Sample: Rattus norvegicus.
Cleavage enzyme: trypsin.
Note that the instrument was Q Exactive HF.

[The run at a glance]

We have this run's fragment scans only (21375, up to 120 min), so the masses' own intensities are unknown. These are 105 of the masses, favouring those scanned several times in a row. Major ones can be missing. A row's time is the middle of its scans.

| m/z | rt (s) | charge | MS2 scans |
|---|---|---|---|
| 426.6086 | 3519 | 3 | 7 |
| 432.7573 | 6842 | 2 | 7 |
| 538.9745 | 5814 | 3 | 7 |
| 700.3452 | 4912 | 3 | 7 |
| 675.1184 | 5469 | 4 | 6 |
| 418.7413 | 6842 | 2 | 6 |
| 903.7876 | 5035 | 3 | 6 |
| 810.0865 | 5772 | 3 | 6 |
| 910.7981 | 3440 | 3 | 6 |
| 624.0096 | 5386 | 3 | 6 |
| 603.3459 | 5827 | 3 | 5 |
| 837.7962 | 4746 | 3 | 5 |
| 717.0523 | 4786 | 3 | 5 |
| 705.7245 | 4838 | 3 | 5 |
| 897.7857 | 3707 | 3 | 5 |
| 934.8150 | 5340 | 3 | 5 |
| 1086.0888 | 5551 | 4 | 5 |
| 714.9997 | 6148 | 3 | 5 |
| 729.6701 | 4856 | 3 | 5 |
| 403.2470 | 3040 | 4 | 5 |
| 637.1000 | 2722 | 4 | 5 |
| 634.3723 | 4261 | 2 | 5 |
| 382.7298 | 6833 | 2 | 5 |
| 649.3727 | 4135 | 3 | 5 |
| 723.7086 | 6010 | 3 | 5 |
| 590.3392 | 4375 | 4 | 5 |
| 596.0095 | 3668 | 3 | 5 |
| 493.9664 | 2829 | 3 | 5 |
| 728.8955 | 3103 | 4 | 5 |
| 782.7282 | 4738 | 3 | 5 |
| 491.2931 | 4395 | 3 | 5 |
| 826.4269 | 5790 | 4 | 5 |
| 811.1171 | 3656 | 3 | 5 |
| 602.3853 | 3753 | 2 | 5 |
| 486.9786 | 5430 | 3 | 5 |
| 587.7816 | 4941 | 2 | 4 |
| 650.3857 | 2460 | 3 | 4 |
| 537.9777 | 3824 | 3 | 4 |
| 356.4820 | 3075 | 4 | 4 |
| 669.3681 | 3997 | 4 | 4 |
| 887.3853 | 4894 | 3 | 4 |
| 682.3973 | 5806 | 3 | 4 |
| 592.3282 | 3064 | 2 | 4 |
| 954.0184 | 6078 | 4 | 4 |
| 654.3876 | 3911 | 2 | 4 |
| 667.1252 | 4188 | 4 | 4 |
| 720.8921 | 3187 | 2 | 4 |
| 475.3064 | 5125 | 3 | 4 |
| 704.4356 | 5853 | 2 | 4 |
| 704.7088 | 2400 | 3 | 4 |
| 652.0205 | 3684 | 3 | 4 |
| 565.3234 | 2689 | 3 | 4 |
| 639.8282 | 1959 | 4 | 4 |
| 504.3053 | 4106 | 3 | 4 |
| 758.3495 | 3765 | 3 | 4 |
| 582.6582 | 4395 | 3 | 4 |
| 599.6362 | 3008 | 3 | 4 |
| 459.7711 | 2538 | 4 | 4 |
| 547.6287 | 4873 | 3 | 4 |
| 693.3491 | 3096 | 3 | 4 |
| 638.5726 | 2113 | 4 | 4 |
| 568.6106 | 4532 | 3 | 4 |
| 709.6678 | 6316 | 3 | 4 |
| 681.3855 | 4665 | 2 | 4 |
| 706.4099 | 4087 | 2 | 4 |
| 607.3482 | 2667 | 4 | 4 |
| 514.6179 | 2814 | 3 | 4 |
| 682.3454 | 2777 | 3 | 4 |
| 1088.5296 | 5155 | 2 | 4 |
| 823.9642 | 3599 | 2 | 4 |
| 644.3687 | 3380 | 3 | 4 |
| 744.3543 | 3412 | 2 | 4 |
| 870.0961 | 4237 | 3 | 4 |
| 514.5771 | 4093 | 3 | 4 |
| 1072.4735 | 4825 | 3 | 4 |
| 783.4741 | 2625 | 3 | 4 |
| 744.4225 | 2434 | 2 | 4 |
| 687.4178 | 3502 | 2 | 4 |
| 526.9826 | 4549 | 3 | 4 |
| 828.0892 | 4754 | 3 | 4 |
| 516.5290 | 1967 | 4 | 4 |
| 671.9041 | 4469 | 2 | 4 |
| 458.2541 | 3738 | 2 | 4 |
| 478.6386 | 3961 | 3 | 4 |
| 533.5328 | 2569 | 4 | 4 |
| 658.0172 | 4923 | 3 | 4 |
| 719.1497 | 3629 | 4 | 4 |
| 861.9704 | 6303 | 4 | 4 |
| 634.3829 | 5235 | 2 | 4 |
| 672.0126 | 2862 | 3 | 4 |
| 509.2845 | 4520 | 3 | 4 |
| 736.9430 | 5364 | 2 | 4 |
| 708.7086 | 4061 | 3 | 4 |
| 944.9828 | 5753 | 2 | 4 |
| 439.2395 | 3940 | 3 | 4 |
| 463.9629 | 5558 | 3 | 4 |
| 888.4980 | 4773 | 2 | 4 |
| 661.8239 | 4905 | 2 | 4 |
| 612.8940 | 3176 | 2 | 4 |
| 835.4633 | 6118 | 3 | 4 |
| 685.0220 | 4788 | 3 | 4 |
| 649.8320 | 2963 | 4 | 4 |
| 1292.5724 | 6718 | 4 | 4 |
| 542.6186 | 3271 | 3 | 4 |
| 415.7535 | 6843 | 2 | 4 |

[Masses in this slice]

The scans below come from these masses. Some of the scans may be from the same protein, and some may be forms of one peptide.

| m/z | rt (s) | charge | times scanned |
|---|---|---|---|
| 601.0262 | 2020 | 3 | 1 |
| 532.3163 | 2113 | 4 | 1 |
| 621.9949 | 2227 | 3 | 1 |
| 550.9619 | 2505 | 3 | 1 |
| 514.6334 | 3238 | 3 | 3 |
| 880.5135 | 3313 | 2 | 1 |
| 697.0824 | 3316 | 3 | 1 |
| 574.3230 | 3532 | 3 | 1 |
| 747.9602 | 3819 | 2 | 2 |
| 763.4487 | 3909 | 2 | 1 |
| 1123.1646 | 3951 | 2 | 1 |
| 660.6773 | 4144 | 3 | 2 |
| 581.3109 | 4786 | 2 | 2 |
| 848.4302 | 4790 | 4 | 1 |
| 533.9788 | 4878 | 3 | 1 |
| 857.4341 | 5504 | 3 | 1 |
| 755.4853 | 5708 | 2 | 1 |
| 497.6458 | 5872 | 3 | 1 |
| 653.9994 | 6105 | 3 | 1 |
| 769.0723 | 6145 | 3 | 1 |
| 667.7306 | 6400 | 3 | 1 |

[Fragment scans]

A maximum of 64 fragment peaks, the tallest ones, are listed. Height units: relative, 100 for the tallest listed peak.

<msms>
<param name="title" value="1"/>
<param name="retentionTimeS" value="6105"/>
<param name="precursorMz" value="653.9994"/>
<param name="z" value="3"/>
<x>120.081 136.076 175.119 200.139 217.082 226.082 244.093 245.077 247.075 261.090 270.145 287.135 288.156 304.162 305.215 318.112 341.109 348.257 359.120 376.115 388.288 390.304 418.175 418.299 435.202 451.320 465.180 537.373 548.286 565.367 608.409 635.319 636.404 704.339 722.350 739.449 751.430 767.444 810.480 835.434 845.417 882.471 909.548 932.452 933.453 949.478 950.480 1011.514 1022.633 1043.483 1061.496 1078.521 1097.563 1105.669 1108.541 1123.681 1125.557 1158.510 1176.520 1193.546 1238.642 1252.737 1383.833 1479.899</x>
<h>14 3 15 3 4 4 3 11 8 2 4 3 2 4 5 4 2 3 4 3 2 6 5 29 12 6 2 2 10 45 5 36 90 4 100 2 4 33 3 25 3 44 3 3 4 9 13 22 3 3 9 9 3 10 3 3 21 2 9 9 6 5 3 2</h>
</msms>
What each peak is: 175.119 y1 +R; 304.162 y2 +E; 435.202 y3 +M; 548.286 y4 +I; 635.319 y5 +S; 722.350 y6 +S; 835.434 y7 +L; 949.478 y8 +N; 1078.521 y9 +E; 1193.546 y10 +D; 418.299 b1 +[TMTpro]-I; 565.367 b2 +F; 636.404 b3 +A; 767.444 b4 +M; 882.471 b5 +D; 1011.514 b6 +E; 1125.557 b7 +N; 1238.642 b8 +L; 287.135 y2-NH3; 418.175 y3-NH3; 704.339 y6-H2O; 932.452 y8-NH3; 1061.496 y9-NH3; 1176.520 y10-NH3; 1108.541 b7-NH3; 390.304 a1; 537.373 a2; 608.409 a3; 739.449 a4; 1097.563 a7; 217.082 int(DE-CO); 226.082 int(EN-H2O); 244.093 int(EN); 245.077 int(DE); 247.075 int(MD); 261.090 int(ME); 270.145 int(LSS-H2O); 288.156 int(LSS); 318.112 int(AMD); 341.109 int(DEN-H2O); 359.120 int(DEN); 376.115 int(MDE); 465.180 int(FAMD); 120.081 Imm-F; 305.215 tag ion
Rank 1: [TMTpro]-IFAMDENLSSIMER
Confidence: very high, 99%

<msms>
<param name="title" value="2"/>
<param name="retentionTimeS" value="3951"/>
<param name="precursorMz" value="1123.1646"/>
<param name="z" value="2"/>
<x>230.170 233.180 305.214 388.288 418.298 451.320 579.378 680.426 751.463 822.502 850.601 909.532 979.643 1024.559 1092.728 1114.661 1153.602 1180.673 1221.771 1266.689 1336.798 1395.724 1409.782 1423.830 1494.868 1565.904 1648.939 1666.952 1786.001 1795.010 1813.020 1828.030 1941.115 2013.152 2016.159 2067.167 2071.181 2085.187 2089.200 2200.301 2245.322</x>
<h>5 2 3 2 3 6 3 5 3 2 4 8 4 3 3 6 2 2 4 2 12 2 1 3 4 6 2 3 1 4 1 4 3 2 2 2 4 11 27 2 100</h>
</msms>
What each peak is: 451.320 y1 +K[TMTpro]; 579.378 y2 +Q; 680.426 y3 +T; 751.463 y4 +A; 822.502 y5 +A; 909.532 y6 +S; 1024.559 y7 +D; 1153.602 y8 +E; 1266.689 y9 +L; 1395.724 y10 +E; 1828.030 y11 +K[TMTpro]; 418.298 b1 +[TMTpro]-L; 850.601 b2 +K[TMTpro]; 979.643 b3 +E; 1092.728 b4 +L; 1221.771 b5 +E; 1336.798 b6 +D; 1423.830 b7 +S; 1494.868 b8 +A; 1565.904 b9 +A; 1666.952 b10 +T; 1795.010 b11 +Q; 1648.939 b10-H2O; 1114.661 precursor-NH3²⁺; 2245.322 precursor; 305.214 tag ion
Rank 1: [TMTpro]-LK[TMTpro]ELEDSAATQK[TMTpro]
Confidence: very high, 99%

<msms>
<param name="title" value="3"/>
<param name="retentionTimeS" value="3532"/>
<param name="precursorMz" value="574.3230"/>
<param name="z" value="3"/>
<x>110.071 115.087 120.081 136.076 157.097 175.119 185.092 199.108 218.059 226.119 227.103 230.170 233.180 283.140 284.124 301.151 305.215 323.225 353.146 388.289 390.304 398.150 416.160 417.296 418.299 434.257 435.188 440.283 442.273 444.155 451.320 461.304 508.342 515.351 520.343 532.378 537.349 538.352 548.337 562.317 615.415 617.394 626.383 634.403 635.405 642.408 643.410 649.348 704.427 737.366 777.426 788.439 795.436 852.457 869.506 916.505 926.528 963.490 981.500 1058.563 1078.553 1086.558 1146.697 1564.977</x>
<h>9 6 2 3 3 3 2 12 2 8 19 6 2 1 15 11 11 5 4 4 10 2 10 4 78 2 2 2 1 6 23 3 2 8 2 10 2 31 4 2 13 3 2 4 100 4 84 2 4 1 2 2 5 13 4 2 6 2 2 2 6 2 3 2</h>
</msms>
What each peak is: 451.320 y1 +K[TMTpro]; 538.352 y2 +S; 635.405 y3 +P; 795.436 y4 +C[Carbamidomethyl]; 852.457 y5 +G; 981.500 y6 +E; 1078.553 y7 +P; 418.299 b1 +[TMTpro]-L; 515.351 b2 +P; 643.410 b3 +Q; 869.506 b5 +PE; 926.528 b6 +G; 1086.558 b7 +C[Carbamidomethyl]; 520.343 y2-H2O; 617.394 y3-H2O; 777.426 y4-H2O; 963.490 y6-H2O; 626.383 b3-NH3; 390.304 a1; 615.415 a3; 1058.563 a7; 157.097 int(PS-CO); 185.092 int(PS); 199.108 int(PE-CO); 218.059 int(GC[Carbamidomethyl]); 226.119 int(PQ); 227.103 int(PE); 284.124 int(PEG); 444.155 int(PEGC[Carbamidomethyl]); 305.215 tag ion
Rank 1: [TMTpro]-LPQPEGC[Carbamidomethyl]PSK[TMTpro]
Confidence: very high, 99%

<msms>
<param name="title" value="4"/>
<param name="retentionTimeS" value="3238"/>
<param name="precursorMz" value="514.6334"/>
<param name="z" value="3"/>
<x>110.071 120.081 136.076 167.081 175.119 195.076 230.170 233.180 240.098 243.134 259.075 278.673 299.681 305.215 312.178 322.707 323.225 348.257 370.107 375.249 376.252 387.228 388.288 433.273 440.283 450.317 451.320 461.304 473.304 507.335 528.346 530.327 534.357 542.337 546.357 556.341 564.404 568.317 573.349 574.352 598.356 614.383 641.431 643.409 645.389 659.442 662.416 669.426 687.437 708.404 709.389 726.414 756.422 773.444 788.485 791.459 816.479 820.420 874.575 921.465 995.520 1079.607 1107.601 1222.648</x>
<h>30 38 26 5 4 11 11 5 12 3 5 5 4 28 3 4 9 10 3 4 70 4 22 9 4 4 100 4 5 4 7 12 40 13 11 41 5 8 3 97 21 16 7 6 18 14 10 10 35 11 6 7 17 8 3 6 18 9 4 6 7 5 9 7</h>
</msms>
What each peak is: 451.320 y1 +K[TMTpro]; 598.356 y2 +M[Oxidation]; 299.681 y2²⁺; 726.414 y3 +Q; 376.252 b1 +[TMTpro]-A; 473.304 b2 +P; 574.352 b3 +T; 687.437 b4 +I; 816.479 b5 +E; 534.357 y2-CH4SO; 662.416 y3-CH4SO; 708.404 y3-H2O; 709.389 y3-NH3; 791.459 y4-CH4SO; 556.341 b3-H2O; 669.426 b4-H2O; 348.257 a1; 546.357 a3; 659.442 a4; 788.485 a5; 243.134 int(IE); 305.215 tag ion
Rank 1: [TMTpro]-APTIEQM[Oxidation]K[TMTpro]
Confidence: very high, 99%

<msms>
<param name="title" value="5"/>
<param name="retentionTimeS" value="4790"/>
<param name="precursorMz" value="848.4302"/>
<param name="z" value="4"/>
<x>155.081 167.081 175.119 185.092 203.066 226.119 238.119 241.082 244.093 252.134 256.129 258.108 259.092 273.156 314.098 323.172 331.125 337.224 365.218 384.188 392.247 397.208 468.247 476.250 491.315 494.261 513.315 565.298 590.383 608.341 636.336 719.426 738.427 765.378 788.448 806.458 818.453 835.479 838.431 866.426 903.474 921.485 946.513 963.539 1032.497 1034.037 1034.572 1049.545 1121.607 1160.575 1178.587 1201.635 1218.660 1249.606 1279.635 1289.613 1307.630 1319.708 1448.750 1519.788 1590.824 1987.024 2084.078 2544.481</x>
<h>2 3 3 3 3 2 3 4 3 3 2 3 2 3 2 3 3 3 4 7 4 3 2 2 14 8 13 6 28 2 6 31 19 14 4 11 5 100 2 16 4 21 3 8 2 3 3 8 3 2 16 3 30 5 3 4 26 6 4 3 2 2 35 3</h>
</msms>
What each peak is: 175.119 y1 +R; 513.315 y4 +PLQ; 738.427 y6 +PQ; 835.479 y7 +P; 963.539 y8 +Q; 1034.572 y9 +A; 1121.607 y10 +S; 1218.660 y11 +P; 1319.708 y12 +T; 1448.750 y13 +E; 1519.788 y14 +A; 1590.824 y15 +A; 1987.024 y19; 2084.078 y20 +P; 392.247 b1 +[TMTpro]-S; 491.315 b2 +V; 590.383 b3 +V; 719.426 b4 +E; 806.458 b5 +S; 921.485 b6 +D; 1049.545 b7 +Q; 1178.587 b8 +E; 1307.630 b9 +E; 818.453 y7-NH3; 946.513 y8-NH3; 1201.635 y11-NH3; 1034.037 y20-NH3²⁺; 788.448 b5-H2O; 903.474 b6-H2O; 1160.575 b8-H2O; 1289.613 b9-H2O; 1279.635 a9; 155.081 int(PG); 167.081 int(PS-H2O); 185.092 int(PS); 203.066 int(SD); 226.119 int(QP); 238.119 int(PSA-H2O); 241.082 int(EE-H2O); 244.093 int(DQ); 252.134 int(PPG); 256.129 int(PSA); 258.108 int(QE); 259.092 int(EE); 323.172 int(QPP); 331.125 int(SDQ); 365.218 int(PPGL); 384.188 int(PSAQ); 397.208 int(PGLE); 468.247 int(PGLEA); 494.261 int(PPGLE); 565.298 int(PPGLEA)
Rank 1: [TMTpro]-SVVESDQEEPPGLEAAETPSAQPPQPLQR
Confidence: very high, 99%

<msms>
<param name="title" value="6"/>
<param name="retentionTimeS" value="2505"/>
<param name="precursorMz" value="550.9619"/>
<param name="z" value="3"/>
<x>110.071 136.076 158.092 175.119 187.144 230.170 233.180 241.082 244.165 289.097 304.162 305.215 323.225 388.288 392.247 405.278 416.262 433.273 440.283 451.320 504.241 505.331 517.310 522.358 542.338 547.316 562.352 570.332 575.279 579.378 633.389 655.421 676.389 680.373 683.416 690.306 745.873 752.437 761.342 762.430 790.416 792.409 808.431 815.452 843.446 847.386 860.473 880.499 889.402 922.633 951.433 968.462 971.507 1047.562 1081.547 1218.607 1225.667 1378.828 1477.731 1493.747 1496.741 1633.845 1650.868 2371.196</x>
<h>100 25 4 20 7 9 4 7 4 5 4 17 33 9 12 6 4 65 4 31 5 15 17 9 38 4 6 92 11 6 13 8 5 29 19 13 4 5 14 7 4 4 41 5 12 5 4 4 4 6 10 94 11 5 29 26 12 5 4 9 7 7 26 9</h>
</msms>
What each peak is: 175.119 y1 +R; 416.262 y3 +QL; 517.310 y4 +T; 680.373 y5 +Y; 808.431 y6 +Q; 968.462 y7 +C[Carbamidomethyl]; 1081.547 y8 +L; 1218.607 y9 +H; 433.273 b1 +[TMTpro]-Q; 570.332 b2 +H; 683.416 b3 +L; 843.446 b4 +C[Carbamidomethyl]; 971.507 b5 +Q; 158.092 y1-NH3; 790.416 y6-H2O; 951.433 y7-NH3; 405.278 a1; 542.338 a2; 655.421 a3; 815.452 a4; 1650.868 precursor; 289.097 int(C[Carbamidomethyl]Q); 110.071 Imm-H; 136.076 Imm-Y; 305.215 tag ion
Rank 1: [TMTpro]-QHLC[Carbamidomethyl]QYTQLR
Confidence: very high, 99%

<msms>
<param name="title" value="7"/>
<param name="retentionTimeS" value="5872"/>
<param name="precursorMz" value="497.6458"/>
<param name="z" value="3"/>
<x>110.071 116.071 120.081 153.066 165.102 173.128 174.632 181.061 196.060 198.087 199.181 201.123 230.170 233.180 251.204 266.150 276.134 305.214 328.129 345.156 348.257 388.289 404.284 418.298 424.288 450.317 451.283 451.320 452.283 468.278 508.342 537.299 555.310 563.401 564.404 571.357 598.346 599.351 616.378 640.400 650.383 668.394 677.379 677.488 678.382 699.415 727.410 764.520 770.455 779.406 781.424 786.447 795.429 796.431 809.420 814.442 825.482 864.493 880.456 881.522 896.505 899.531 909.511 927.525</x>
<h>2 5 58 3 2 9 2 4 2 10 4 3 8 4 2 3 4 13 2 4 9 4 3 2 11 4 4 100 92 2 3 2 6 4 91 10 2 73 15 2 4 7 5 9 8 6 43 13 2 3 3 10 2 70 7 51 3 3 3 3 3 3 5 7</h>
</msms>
What each peak is: 451.320 y1 +K[TMTpro]; 564.404 y2 +L; 677.488 y3 +L; 764.520 y4 +S; 452.283 b1 +[TMTpro]-F; 599.351 b2 +F; 727.410 b3 +Q; 814.442 b4 +S; 927.525 b5 +L; 796.431 b4-H2O; 909.511 b5-H2O; 424.288 a1; 571.357 a2; 699.415 a3; 786.447 a4; 899.531 a5; 173.128 int(SL-CO); 201.123 int(SL); 276.134 int(FQ); 120.081 Imm-F; 305.214 tag ion
Rank 1: [TMTpro]-FFQSLLK[TMTpro]
Confidence: very high, 99%

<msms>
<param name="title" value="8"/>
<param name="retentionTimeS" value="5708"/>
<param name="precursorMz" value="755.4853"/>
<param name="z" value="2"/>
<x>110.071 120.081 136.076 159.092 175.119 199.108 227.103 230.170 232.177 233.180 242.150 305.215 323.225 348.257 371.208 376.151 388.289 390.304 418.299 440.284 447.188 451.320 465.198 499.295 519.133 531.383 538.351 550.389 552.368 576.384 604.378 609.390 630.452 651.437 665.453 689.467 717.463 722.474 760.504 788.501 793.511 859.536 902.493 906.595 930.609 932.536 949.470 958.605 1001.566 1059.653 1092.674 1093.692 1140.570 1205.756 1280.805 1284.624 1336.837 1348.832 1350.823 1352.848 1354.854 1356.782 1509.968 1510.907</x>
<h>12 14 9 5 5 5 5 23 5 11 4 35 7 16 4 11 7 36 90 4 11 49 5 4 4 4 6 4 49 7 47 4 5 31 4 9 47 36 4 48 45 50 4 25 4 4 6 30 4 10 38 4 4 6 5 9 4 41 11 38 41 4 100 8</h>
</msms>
What each peak is: 451.320 y1 +K[TMTpro]; 552.368 y2 +T; 651.437 y3 +V; 722.474 y4 +A; 793.511 y5 +A; 906.595 y6 +L; 1092.674 y7 +W; 418.299 b1 +[TMTpro]-I; 604.378 b2 +W; 717.463 b3 +L; 788.501 b4 +A; 859.536 b5 +A; 958.605 b6 +V; 1059.653 b7 +T; 390.304 a1; 576.384 a2; 689.467 a3; 760.504 a4; 930.609 a6; 1509.968 precursor; 242.150 int(AAV); 371.208 int(WLA); 159.092 Imm-W; 305.215 tag ion
Rank 1: [TMTpro]-IWLAAVTK[TMTpro]
Confidence: very high, 99%

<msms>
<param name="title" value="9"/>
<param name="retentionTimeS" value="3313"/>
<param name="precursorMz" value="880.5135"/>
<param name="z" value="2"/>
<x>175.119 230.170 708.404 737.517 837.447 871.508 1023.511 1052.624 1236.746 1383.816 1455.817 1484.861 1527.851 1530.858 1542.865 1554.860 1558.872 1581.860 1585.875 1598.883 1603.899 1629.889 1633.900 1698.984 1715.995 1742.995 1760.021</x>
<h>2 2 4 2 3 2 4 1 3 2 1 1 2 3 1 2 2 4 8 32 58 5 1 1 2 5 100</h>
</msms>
What each peak is: 175.119 y1 +R; 708.404 y6; 837.447 y7 +E; 1023.511 y9 +GE; 737.517 b1 +[TMTpro]-K[TMTpro]; 1052.624 b4 +GEE; 1236.746 b6 +AL; 1383.816 b7 +F; 1484.861 b8 +T; 871.508 precursor-H2O²⁺; 1760.021 precursor
Rank 1: [TMTpro]-K[TMTpro]GEEALFTTR
Confidence: high, 90%

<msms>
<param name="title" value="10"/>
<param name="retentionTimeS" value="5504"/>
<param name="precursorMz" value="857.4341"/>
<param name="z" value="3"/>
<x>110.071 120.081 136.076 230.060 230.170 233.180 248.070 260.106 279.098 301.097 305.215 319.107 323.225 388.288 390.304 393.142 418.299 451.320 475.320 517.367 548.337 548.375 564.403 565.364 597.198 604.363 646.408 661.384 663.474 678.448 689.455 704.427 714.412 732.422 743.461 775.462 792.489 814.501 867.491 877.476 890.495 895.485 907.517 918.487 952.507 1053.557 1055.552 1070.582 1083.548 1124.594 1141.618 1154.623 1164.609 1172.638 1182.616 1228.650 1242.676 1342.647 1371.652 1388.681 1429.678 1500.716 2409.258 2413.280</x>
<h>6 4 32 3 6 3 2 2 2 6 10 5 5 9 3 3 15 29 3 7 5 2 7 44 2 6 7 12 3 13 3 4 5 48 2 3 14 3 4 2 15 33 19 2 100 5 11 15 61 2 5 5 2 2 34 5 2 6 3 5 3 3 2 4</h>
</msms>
What each peak is: 451.320 y1 +K[TMTpro]; 565.364 y2 +N; 678.448 y3 +L; 792.489 y4 +N; 907.517 y5 +D; 1070.582 y6 +Y; 1141.618 y7 +A; 1228.650 y8 +S; 1388.681 y9 +C[Carbamidomethyl]; 418.299 b1 +[TMTpro]-I; 475.320 b2 +G; 604.363 b3 +E; 661.384 b4 +G; 732.422 b5 +A; 895.485 b6 +Y; 952.507 b7 +G; 1083.548 b8 +M; 1182.616 b9 +V; 1342.647 b10 +C[Carbamidomethyl]; 1429.678 b11 +S; 1500.716 b12 +A; 548.337 y2-NH3; 775.462 y4-NH3; 890.495 y5-NH3; 1053.557 y6-NH3; 1124.594 y7-NH3; 1371.652 y9-NH3; 714.412 b5-H2O; 877.476 b6-H2O; 1164.609 b9-H2O; 390.304 a1; 704.427 a5; 867.491 a6; 1055.552 a8; 1154.623 a9; 230.060 int(C[Carbamidomethyl]S-H2O); 248.070 int(C[Carbamidomethyl]S); 260.106 int(VC[Carbamidomethyl]); 279.098 int(YD); 301.097 int(C[Carbamidomethyl]SA-H2O); 319.107 int(C[Carbamidomethyl]SA); 393.142 int(YDN); 136.076 Imm-Y; 305.215 tag ion
Rank 1: [TMTpro]-IGEGAYGMVC[Carbamidomethyl]SAYDNLNK[TMTpro]
Confidence: very high, 99%

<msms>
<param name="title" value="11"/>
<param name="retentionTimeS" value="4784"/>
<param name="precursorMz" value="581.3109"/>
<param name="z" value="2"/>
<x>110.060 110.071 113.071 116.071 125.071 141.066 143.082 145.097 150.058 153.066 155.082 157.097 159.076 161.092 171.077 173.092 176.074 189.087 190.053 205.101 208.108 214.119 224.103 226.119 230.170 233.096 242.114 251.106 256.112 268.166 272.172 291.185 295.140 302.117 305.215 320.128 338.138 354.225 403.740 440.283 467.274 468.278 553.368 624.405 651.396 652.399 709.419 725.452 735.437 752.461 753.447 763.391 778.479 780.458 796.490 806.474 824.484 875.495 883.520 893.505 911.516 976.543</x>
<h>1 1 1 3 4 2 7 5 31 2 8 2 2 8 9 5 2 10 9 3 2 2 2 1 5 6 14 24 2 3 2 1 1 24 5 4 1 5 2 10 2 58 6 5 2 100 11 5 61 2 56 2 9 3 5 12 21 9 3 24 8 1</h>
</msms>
What each peak is: 150.058 y1 +M; 251.106 y2 +T; 338.138 y3 +S; 468.278 b1 +[TMTpro]-Y; 652.399 b3 +LA; 753.447 b4 +T; 824.484 b5 +A; 911.516 b6 +S; 233.096 y2-H2O; 320.128 y3-H2O; 735.437 b4-H2O; 806.474 b5-H2O; 893.505 b6-H2O; 440.283 a1; 553.368 a2; 624.405 a3; 725.452 a4; 796.490 a5; 883.520 a6; 141.066 int(AS-H2O); 145.097 int(AT-CO); 155.082 int(AT-H2O); 159.076 int(AS); 161.092 int(ST-CO); 171.077 int(ST-H2O); 173.092 int(AT); 189.087 int(ST); 305.215 tag ion
Rank 1: [TMTpro]-YLATASTM
Confidence: very high, 99%

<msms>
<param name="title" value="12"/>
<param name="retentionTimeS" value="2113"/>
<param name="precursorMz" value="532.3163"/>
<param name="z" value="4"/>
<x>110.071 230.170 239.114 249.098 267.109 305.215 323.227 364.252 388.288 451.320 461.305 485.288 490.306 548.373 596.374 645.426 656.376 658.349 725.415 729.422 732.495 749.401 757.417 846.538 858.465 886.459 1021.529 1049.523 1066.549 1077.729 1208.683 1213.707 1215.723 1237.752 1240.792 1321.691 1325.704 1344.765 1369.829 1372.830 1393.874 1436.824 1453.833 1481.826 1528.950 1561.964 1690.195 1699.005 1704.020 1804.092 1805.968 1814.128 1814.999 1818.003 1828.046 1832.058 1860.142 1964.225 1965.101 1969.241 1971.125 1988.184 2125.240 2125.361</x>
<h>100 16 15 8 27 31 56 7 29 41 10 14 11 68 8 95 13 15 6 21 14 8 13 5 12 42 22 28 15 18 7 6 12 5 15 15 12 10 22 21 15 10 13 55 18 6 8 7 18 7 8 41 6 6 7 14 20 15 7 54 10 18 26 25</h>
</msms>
What each peak is: 451.320 y1 +K[TMTpro]; 548.373 y2 +P; 645.426 y3 +P; 1077.729 y4 +K[TMTpro]; 1240.792 y5 +Y; 1369.829 y6 +E; 490.306 y7³⁺ +V; 658.349 b3 +[TMTpro]-HES; 757.417 b4 +V; 886.459 b5 +E; 1049.523 b6 +Y; 1481.826 b7 +K[TMTpro]; 729.422 a4; 858.465 a5; 1021.529 a6; 1453.833 a7; 725.415 int(EYK[TMTpro]); 110.071 Imm-H; 305.215 tag ion
Rank 1: [TMTpro]-HESVEYK[TMTpro]PPK[TMTpro]
Confidence: very high, 99%

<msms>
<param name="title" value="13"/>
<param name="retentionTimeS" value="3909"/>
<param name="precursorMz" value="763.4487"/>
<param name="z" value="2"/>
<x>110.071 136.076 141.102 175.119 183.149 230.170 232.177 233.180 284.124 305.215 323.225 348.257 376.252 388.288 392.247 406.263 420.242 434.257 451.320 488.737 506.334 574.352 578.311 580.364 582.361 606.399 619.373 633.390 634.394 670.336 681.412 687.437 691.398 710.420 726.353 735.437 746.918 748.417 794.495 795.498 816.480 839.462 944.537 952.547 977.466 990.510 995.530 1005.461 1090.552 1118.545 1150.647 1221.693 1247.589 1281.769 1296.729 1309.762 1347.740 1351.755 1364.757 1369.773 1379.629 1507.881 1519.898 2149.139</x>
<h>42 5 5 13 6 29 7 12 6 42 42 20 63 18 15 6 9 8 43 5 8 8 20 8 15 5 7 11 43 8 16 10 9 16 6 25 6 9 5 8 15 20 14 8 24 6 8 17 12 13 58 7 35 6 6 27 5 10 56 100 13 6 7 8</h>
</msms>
Relative to scan 4, this peptide measures about 16.00 Da lighter. Shared peaks include that scan's b1, b3, b4, b5 and y1. Shifted by that mass: scan 4's y2 to 582.361, y3 to 710.420.
What each peak is: 451.320 y1 +K[TMTpro]; 582.361 y2 +M; 710.420 y3 +Q; 839.462 y4 +E; 952.547 y5 +I; 1150.647 y7 +PT; 376.252 b1 +[TMTpro]-A; 574.352 b3 +PT; 687.437 b4 +I; 816.480 b5 +E; 944.537 b6 +Q; 348.257 a1; 305.215 tag ion
Rank 1: [TMTpro]-APTIEQMK[TMTpro]
Confidence: very high, 99%

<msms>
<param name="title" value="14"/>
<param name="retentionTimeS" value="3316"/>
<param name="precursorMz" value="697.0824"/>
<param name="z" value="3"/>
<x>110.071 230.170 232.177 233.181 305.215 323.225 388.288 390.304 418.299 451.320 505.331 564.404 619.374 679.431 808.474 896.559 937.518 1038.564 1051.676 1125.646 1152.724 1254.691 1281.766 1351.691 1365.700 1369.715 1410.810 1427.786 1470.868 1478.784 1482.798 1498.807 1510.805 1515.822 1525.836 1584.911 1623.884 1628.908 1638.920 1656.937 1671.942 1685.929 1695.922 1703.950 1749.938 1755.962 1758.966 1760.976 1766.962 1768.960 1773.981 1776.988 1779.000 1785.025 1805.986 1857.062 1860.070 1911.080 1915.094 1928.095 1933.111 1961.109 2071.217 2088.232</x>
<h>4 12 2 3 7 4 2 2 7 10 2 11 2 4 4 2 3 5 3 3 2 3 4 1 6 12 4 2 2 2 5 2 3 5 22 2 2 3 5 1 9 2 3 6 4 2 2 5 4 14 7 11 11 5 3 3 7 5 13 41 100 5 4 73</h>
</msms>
What each peak is: 451.320 y1 +K[TMTpro]; 564.404 y2 +I; 679.431 y3 +D; 808.474 y4 +E; 937.518 y5 +E; 1038.564 y6 +T; 1470.868 y7 +K[TMTpro]; 1584.911 y8 +N; 1671.942 y9 +S; 418.299 b1 +[TMTpro]-L; 505.331 b2 +S; 619.374 b3 +N; 1051.676 b4 +K[TMTpro]; 1152.724 b5 +T; 1281.766 b6 +E; 1410.810 b7 +E; 1525.836 b8 +D; 1638.920 b9 +I; 390.304 a1; 305.215 tag ion
Rank 1: [TMTpro]-LSNK[TMTpro]TEEDIK[TMTpro]
Confidence: very high, 99%

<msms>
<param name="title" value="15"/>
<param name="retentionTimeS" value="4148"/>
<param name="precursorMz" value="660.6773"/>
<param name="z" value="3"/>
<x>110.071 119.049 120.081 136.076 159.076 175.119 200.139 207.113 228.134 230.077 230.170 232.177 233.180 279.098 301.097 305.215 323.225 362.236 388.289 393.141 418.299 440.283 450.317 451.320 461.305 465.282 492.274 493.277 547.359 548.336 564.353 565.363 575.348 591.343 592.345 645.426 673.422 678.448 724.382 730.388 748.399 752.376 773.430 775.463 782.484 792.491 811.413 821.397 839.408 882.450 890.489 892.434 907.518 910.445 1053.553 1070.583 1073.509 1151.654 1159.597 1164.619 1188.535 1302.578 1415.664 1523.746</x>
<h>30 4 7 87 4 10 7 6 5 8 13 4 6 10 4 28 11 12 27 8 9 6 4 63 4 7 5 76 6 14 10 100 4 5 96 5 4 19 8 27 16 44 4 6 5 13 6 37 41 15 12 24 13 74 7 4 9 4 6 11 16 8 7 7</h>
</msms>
Relative to scan 10, the neutral mass is about 590.27 Da lighter. Shared peaks include scan 10's y1, y2, y3, y4, y5 and y6. Shifted by that mass: that scan's b7 to 362.236 (b1 here), b8 to 493.277 (b2 here), b9 to 592.345 (b3 here), b10 to 752.376 (b4 here), b11 to 839.408 (b5 here).
What each peak is: 451.320 y1 +K[TMTpro]; 565.363 y2 +N; 678.448 y3 +L; 792.491 y4 +N; 907.518 y5 +D; 1070.583 y6 +Y; 362.236 b1 +[TMTpro]-G; 493.277 b2 +M; 592.345 b3 +V; 752.376 b4 +C[Carbamidomethyl]; 839.408 b5 +S; 910.445 b6 +A; 1073.509 b7 +Y; 1188.535 b8 +D; 1302.578 b9 +N; 1415.664 b10 +L; 548.336 y2-NH3; 775.463 y4-NH3; 890.489 y5-NH3; 1053.553 y6-NH3; 821.397 b5-H2O; 892.434 b6-H2O; 465.282 a2; 564.353 a3; 724.382 a4; 811.413 a5; 882.450 a6; 159.076 int(SA); 200.139 int(NL-CO); 228.134 int(NL); 230.077 int(DN); 279.098 int(YD); 393.141 int(YDN); 136.076 Imm-Y; 305.215 tag ion
Rank 1: [TMTpro]-GMVC[Carbamidomethyl]SAYDNLNK[TMTpro]
Confidence: very high, 99%

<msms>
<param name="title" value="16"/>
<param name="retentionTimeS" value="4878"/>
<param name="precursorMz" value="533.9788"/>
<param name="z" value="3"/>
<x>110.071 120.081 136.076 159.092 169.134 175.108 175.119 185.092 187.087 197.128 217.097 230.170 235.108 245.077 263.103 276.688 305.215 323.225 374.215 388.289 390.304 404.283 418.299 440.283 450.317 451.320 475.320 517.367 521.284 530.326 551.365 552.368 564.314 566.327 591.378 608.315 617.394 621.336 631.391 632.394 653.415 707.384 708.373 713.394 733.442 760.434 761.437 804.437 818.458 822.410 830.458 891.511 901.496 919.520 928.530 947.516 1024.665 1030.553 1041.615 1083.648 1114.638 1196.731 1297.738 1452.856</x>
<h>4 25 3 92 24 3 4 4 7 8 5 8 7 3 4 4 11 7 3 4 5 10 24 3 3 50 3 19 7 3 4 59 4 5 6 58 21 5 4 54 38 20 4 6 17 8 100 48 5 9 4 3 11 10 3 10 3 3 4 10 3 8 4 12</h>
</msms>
What each peak is: 451.320 y1 +K[TMTpro]; 552.368 y2 +T; 276.688 y2²⁺; 653.415 y3 +T; 418.299 b1 +[TMTpro]-L; 517.367 b2 +V; 632.394 b3 +D; 761.437 b4 +E; 947.516 b5 +W; 1030.553 b6-H2O; 390.304 a1; 733.442 a4; 919.520 a5; 245.077 int(DE); 159.092 Imm-W; 305.215 tag ion
Rank 1: [TMTpro]-LVDEWTTK[TMTpro]
Confidence: very high, 99%

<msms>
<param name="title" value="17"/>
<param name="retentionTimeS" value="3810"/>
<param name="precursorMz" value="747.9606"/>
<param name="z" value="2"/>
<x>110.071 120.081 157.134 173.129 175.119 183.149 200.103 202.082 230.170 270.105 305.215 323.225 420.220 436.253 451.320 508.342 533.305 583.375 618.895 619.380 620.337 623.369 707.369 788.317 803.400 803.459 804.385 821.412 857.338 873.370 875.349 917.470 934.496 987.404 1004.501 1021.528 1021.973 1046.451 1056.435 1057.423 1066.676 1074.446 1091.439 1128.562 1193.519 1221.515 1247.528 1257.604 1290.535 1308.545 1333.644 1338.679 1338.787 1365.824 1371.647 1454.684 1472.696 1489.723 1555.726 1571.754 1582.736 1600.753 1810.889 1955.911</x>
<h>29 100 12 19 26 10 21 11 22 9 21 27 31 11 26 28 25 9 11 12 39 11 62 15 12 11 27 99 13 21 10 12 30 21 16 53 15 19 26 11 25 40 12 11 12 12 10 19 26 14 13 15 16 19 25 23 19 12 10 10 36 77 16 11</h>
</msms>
What each peak is: none made
Rank 1: unknown

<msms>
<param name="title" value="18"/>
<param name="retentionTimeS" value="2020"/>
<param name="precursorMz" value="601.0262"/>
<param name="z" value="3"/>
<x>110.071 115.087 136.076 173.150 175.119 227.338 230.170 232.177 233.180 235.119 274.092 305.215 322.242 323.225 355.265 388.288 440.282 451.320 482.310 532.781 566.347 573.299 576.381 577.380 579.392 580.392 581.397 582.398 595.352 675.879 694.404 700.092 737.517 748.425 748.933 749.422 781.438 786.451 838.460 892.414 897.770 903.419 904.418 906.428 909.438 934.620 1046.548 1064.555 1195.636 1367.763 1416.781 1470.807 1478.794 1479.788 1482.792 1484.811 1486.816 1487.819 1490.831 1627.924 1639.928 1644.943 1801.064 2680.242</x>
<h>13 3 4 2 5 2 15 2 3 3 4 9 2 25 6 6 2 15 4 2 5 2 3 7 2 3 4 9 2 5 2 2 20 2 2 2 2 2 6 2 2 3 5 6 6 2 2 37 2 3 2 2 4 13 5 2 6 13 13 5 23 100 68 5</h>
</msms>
What each peak is: 451.320 y1 +K[TMTpro]; 566.347 y2 +D; 694.404 y3 +Q; 781.438 y4 +S; 838.460 y5 +G; 1064.555 y7 +PE; 532.781 y7²⁺; 737.517 b1 +[TMTpro]-K[TMTpro]; 482.310 b3²⁺ +PE; 675.879 b7²⁺; 1046.548 y7-H2O; 595.352 precursor-NH3³⁺; 1801.064 precursor; 305.215 tag ion
Rank 1: [TMTpro]-K[TMTpro]PEGSQDK[TMTpro]
Confidence: very high, 99%

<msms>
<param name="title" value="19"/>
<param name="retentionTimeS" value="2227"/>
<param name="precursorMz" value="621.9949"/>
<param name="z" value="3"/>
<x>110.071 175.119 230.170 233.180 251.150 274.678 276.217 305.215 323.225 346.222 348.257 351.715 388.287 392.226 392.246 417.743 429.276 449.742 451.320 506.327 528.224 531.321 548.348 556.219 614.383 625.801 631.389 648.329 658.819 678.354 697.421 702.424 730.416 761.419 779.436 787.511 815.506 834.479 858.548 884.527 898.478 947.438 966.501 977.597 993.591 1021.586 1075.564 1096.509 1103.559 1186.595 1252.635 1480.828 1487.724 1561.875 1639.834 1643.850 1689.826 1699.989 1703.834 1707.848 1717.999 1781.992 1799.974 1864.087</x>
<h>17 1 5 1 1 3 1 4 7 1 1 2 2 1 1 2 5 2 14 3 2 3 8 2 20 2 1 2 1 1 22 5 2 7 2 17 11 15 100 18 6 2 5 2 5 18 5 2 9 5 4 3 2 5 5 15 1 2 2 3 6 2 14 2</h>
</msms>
What each peak is: 451.320 y1 +K[TMTpro]; 614.383 y2 +Y; 761.419 y3 +M[Oxidation]; 898.478 y4 +H; 449.742 y4²⁺; 658.819 y8²⁺; 392.246 b1 +[TMTpro]-S; 548.348 b2 +R; 274.678 b2²⁺; 702.424 b4 +PG; 351.715 b4²⁺; 815.506 b5 +L; 966.501 b6 +C[Trioxidation]; 1103.559 b7 +H; 625.801 b8²⁺ +M[Oxidation]; 697.421 y3-CH4SO; 834.479 y4-CH4SO; 417.743 y4-CH4SO²⁺; 1252.635 y8-CH4SO; 531.321 b2-NH3; 1186.595 b8-CH4SO; 787.511 a5; 1075.564 a7; 556.219 int(PGLC[Trioxidation]H); 110.071 Imm-H; 305.215 tag ion
Rank 1: [TMTpro]-SRPGLC[Trioxidation]HM[Oxidation]YK[TMTpro]
Confidence: high, 90%

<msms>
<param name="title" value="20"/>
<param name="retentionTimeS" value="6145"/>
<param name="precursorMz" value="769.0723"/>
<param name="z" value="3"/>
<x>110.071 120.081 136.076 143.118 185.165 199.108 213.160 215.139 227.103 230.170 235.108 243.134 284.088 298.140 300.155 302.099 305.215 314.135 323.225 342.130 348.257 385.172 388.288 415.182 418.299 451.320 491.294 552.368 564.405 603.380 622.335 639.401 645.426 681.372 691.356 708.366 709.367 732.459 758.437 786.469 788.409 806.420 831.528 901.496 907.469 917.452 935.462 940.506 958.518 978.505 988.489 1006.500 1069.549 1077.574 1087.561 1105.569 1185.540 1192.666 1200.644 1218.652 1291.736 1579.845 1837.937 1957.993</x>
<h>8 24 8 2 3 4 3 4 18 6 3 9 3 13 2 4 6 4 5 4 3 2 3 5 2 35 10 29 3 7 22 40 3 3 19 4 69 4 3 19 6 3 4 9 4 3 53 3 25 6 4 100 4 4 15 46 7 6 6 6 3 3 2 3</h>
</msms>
What each peak is: 451.320 y1 +K[TMTpro]; 552.368 y2 +T; 639.401 y3 +S; 786.469 y4 +F; 901.496 y5 +D; 958.518 y6 +G; 1087.561 y7 +E; 1200.644 y8 +L; 491.294 b1 +[TMTpro]-W; 622.335 b2 +M; 709.367 b3 +S; 806.420 b4 +P; 935.462 b5 +E; 1006.500 b6 +A; 1105.569 b7 +V; 1218.652 b8 +L; 940.506 y6-H2O; 1069.549 y7-H2O; 691.356 b3-H2O; 788.409 b4-H2O; 917.452 b5-H2O; 988.489 b6-H2O; 681.372 a3; 907.469 a5; 978.505 a6; 1077.574 a7; 185.165 int(VL-CO); 199.108 int(PE-CO); 213.160 int(VL); 215.139 int(LE-CO); 227.103 int(PE); 235.108 int(FS); 243.134 int(LE); 284.088 int(EGD-H2O); 298.140 int(PEA); 300.155 int(EAV); 302.099 int(EGD); 314.135 int(SPE); 385.172 int(SPEA); 415.182 int(LEGD); 120.081 Imm-F; 305.215 tag ion
Rank 1: [TMTpro]-WMSPEAVLEGDFSTK[TMTpro]
Confidence: very high, 99%

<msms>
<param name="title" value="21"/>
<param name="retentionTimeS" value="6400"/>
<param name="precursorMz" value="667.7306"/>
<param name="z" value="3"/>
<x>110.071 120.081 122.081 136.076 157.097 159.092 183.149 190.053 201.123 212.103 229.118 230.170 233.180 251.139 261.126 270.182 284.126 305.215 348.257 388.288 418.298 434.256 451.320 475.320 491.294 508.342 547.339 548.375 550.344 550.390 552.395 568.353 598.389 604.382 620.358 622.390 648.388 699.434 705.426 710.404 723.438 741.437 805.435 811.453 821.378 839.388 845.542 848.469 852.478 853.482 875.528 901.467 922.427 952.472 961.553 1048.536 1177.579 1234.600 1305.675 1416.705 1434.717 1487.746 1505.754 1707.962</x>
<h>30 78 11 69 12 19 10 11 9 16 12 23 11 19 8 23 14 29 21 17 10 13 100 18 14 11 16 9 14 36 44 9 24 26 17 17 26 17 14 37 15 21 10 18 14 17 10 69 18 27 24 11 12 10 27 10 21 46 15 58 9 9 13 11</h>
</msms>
What each peak is: 451.320 y1 +K[TMTpro]; 598.389 y2 +F; 699.434 y3 +T; 620.358 b3 +[TMTpro]-DVT; 848.469 b5 +LD; 961.553 b6 +L; 568.353 y7-H2O²⁺; 120.081 Imm-F; 305.215 tag ion
Rank 1: [TMTpro]-DVTLDLVELTFK[TMTpro]
Confidence: very high, 99%

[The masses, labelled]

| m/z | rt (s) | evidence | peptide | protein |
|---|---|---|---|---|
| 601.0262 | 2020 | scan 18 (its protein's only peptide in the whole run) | [TMTpro]-K[TMTpro]PEGSQDK[TMTpro] | Scg3 (rests on one peptide) |
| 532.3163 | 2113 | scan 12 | [TMTpro]-HESVEYK[TMTpro]PPK[TMTpro] | Usp15 |
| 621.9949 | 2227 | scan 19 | [TMTpro]-SRPGLC[Trioxidation]HM[Oxidation]YK[TMTpro] | Mbp |
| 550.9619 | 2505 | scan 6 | [TMTpro]-QHLC[Carbamidomethyl]QYTQLR | Gas7 |
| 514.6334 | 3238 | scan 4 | [TMTpro]-APTIEQM[Oxidation]K[TMTpro] | Mapk1 |
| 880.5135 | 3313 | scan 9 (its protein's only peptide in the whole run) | [TMTpro]-K[TMTpro]GEEALFTTR | Sec62 (rests on one peptide) |
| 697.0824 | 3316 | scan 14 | [TMTpro]-LSNK[TMTpro]TEEDIK[TMTpro] | Gas7 |
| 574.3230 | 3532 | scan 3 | [TMTpro]-LPQPEGC[Carbamidomethyl]PSK[TMTpro] | Ptk7 |
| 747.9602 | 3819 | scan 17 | unknown | - |
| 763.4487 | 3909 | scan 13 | [TMTpro]-APTIEQMK[TMTpro] | Mapk1 |
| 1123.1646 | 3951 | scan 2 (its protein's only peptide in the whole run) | [TMTpro]-LK[TMTpro]ELEDSAATQK[TMTpro] | Abhd6 (rests on one peptide) |
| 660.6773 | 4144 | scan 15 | [TMTpro]-GMVC[Carbamidomethyl]SAYDNLNK[TMTpro] | Mapk1 |
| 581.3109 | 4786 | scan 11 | [TMTpro]-YLATASTM | Mbp |
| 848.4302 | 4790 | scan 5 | [TMTpro]-SVVESDQEEPPGLEAAETPSAQPPQPLQR | Wnk2 |
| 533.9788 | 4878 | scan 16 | [TMTpro]-LVDEWTTK[TMTpro] | Wnk2 |
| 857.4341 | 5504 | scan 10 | [TMTpro]-IGEGAYGMVC[Carbamidomethyl]SAYDNLNK[TMTpro] | Mapk1 |
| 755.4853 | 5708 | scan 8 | [TMTpro]-IWLAAVTK[TMTpro] | Ap2m1 |
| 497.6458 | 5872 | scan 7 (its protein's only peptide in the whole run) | [TMTpro]-FFQSLLK[TMTpro] | Mical1 (rests on one peptide) |
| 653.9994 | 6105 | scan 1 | [TMTpro]-IFAMDENLSSIMER | Usp15 |
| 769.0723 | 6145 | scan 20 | [TMTpro]-WMSPEAVLEGDFSTK[TMTpro] | Ptk7 |
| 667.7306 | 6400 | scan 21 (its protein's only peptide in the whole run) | [TMTpro]-DVTLDLVELTFK[TMTpro] | Depdc5 (rests on one peptide) |

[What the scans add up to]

- Scans 1 and 12: 2 peptides of Ubiquitin carboxyl-terminal hydrolase 15 (Usp15, Q9R085). These scans cover residues 504-517 and 744-753 of its 952 residues.
- Scans 3 and 20: 2 peptides of Inactive tyrosine-protein kinase 7 (Ptk7, A0A8I6ALM9). These scans cover residues 981-995 and 1035-1044 of its 1079 residues.
- Scans 4, 10, 13 and 15: 3 peptides of Mitogen-activated protein kinase 1 (Mapk1, P63086). These scans cover residues 29-46 and 90-97 of its 358 residues.
- Scans 5 and 16: 2 peptides of non-specific serine/threonine protein kinase (Wnk2, A0A0G2KAS8). These scans cover residues 45-73 and 2070-2077 of its 2153 residues.
- Scans 6 and 14: 2 peptides of Growth arrest-specific protein 7 (Gas7, O55148). These scans cover residues 307-316 and 367-376 of its 422 residues.
- Scans 11 and 19: 2 peptides of Myelin basic protein (Mbp, P02688). These scans cover residues 15-22 and 76-85 of its 195 residues.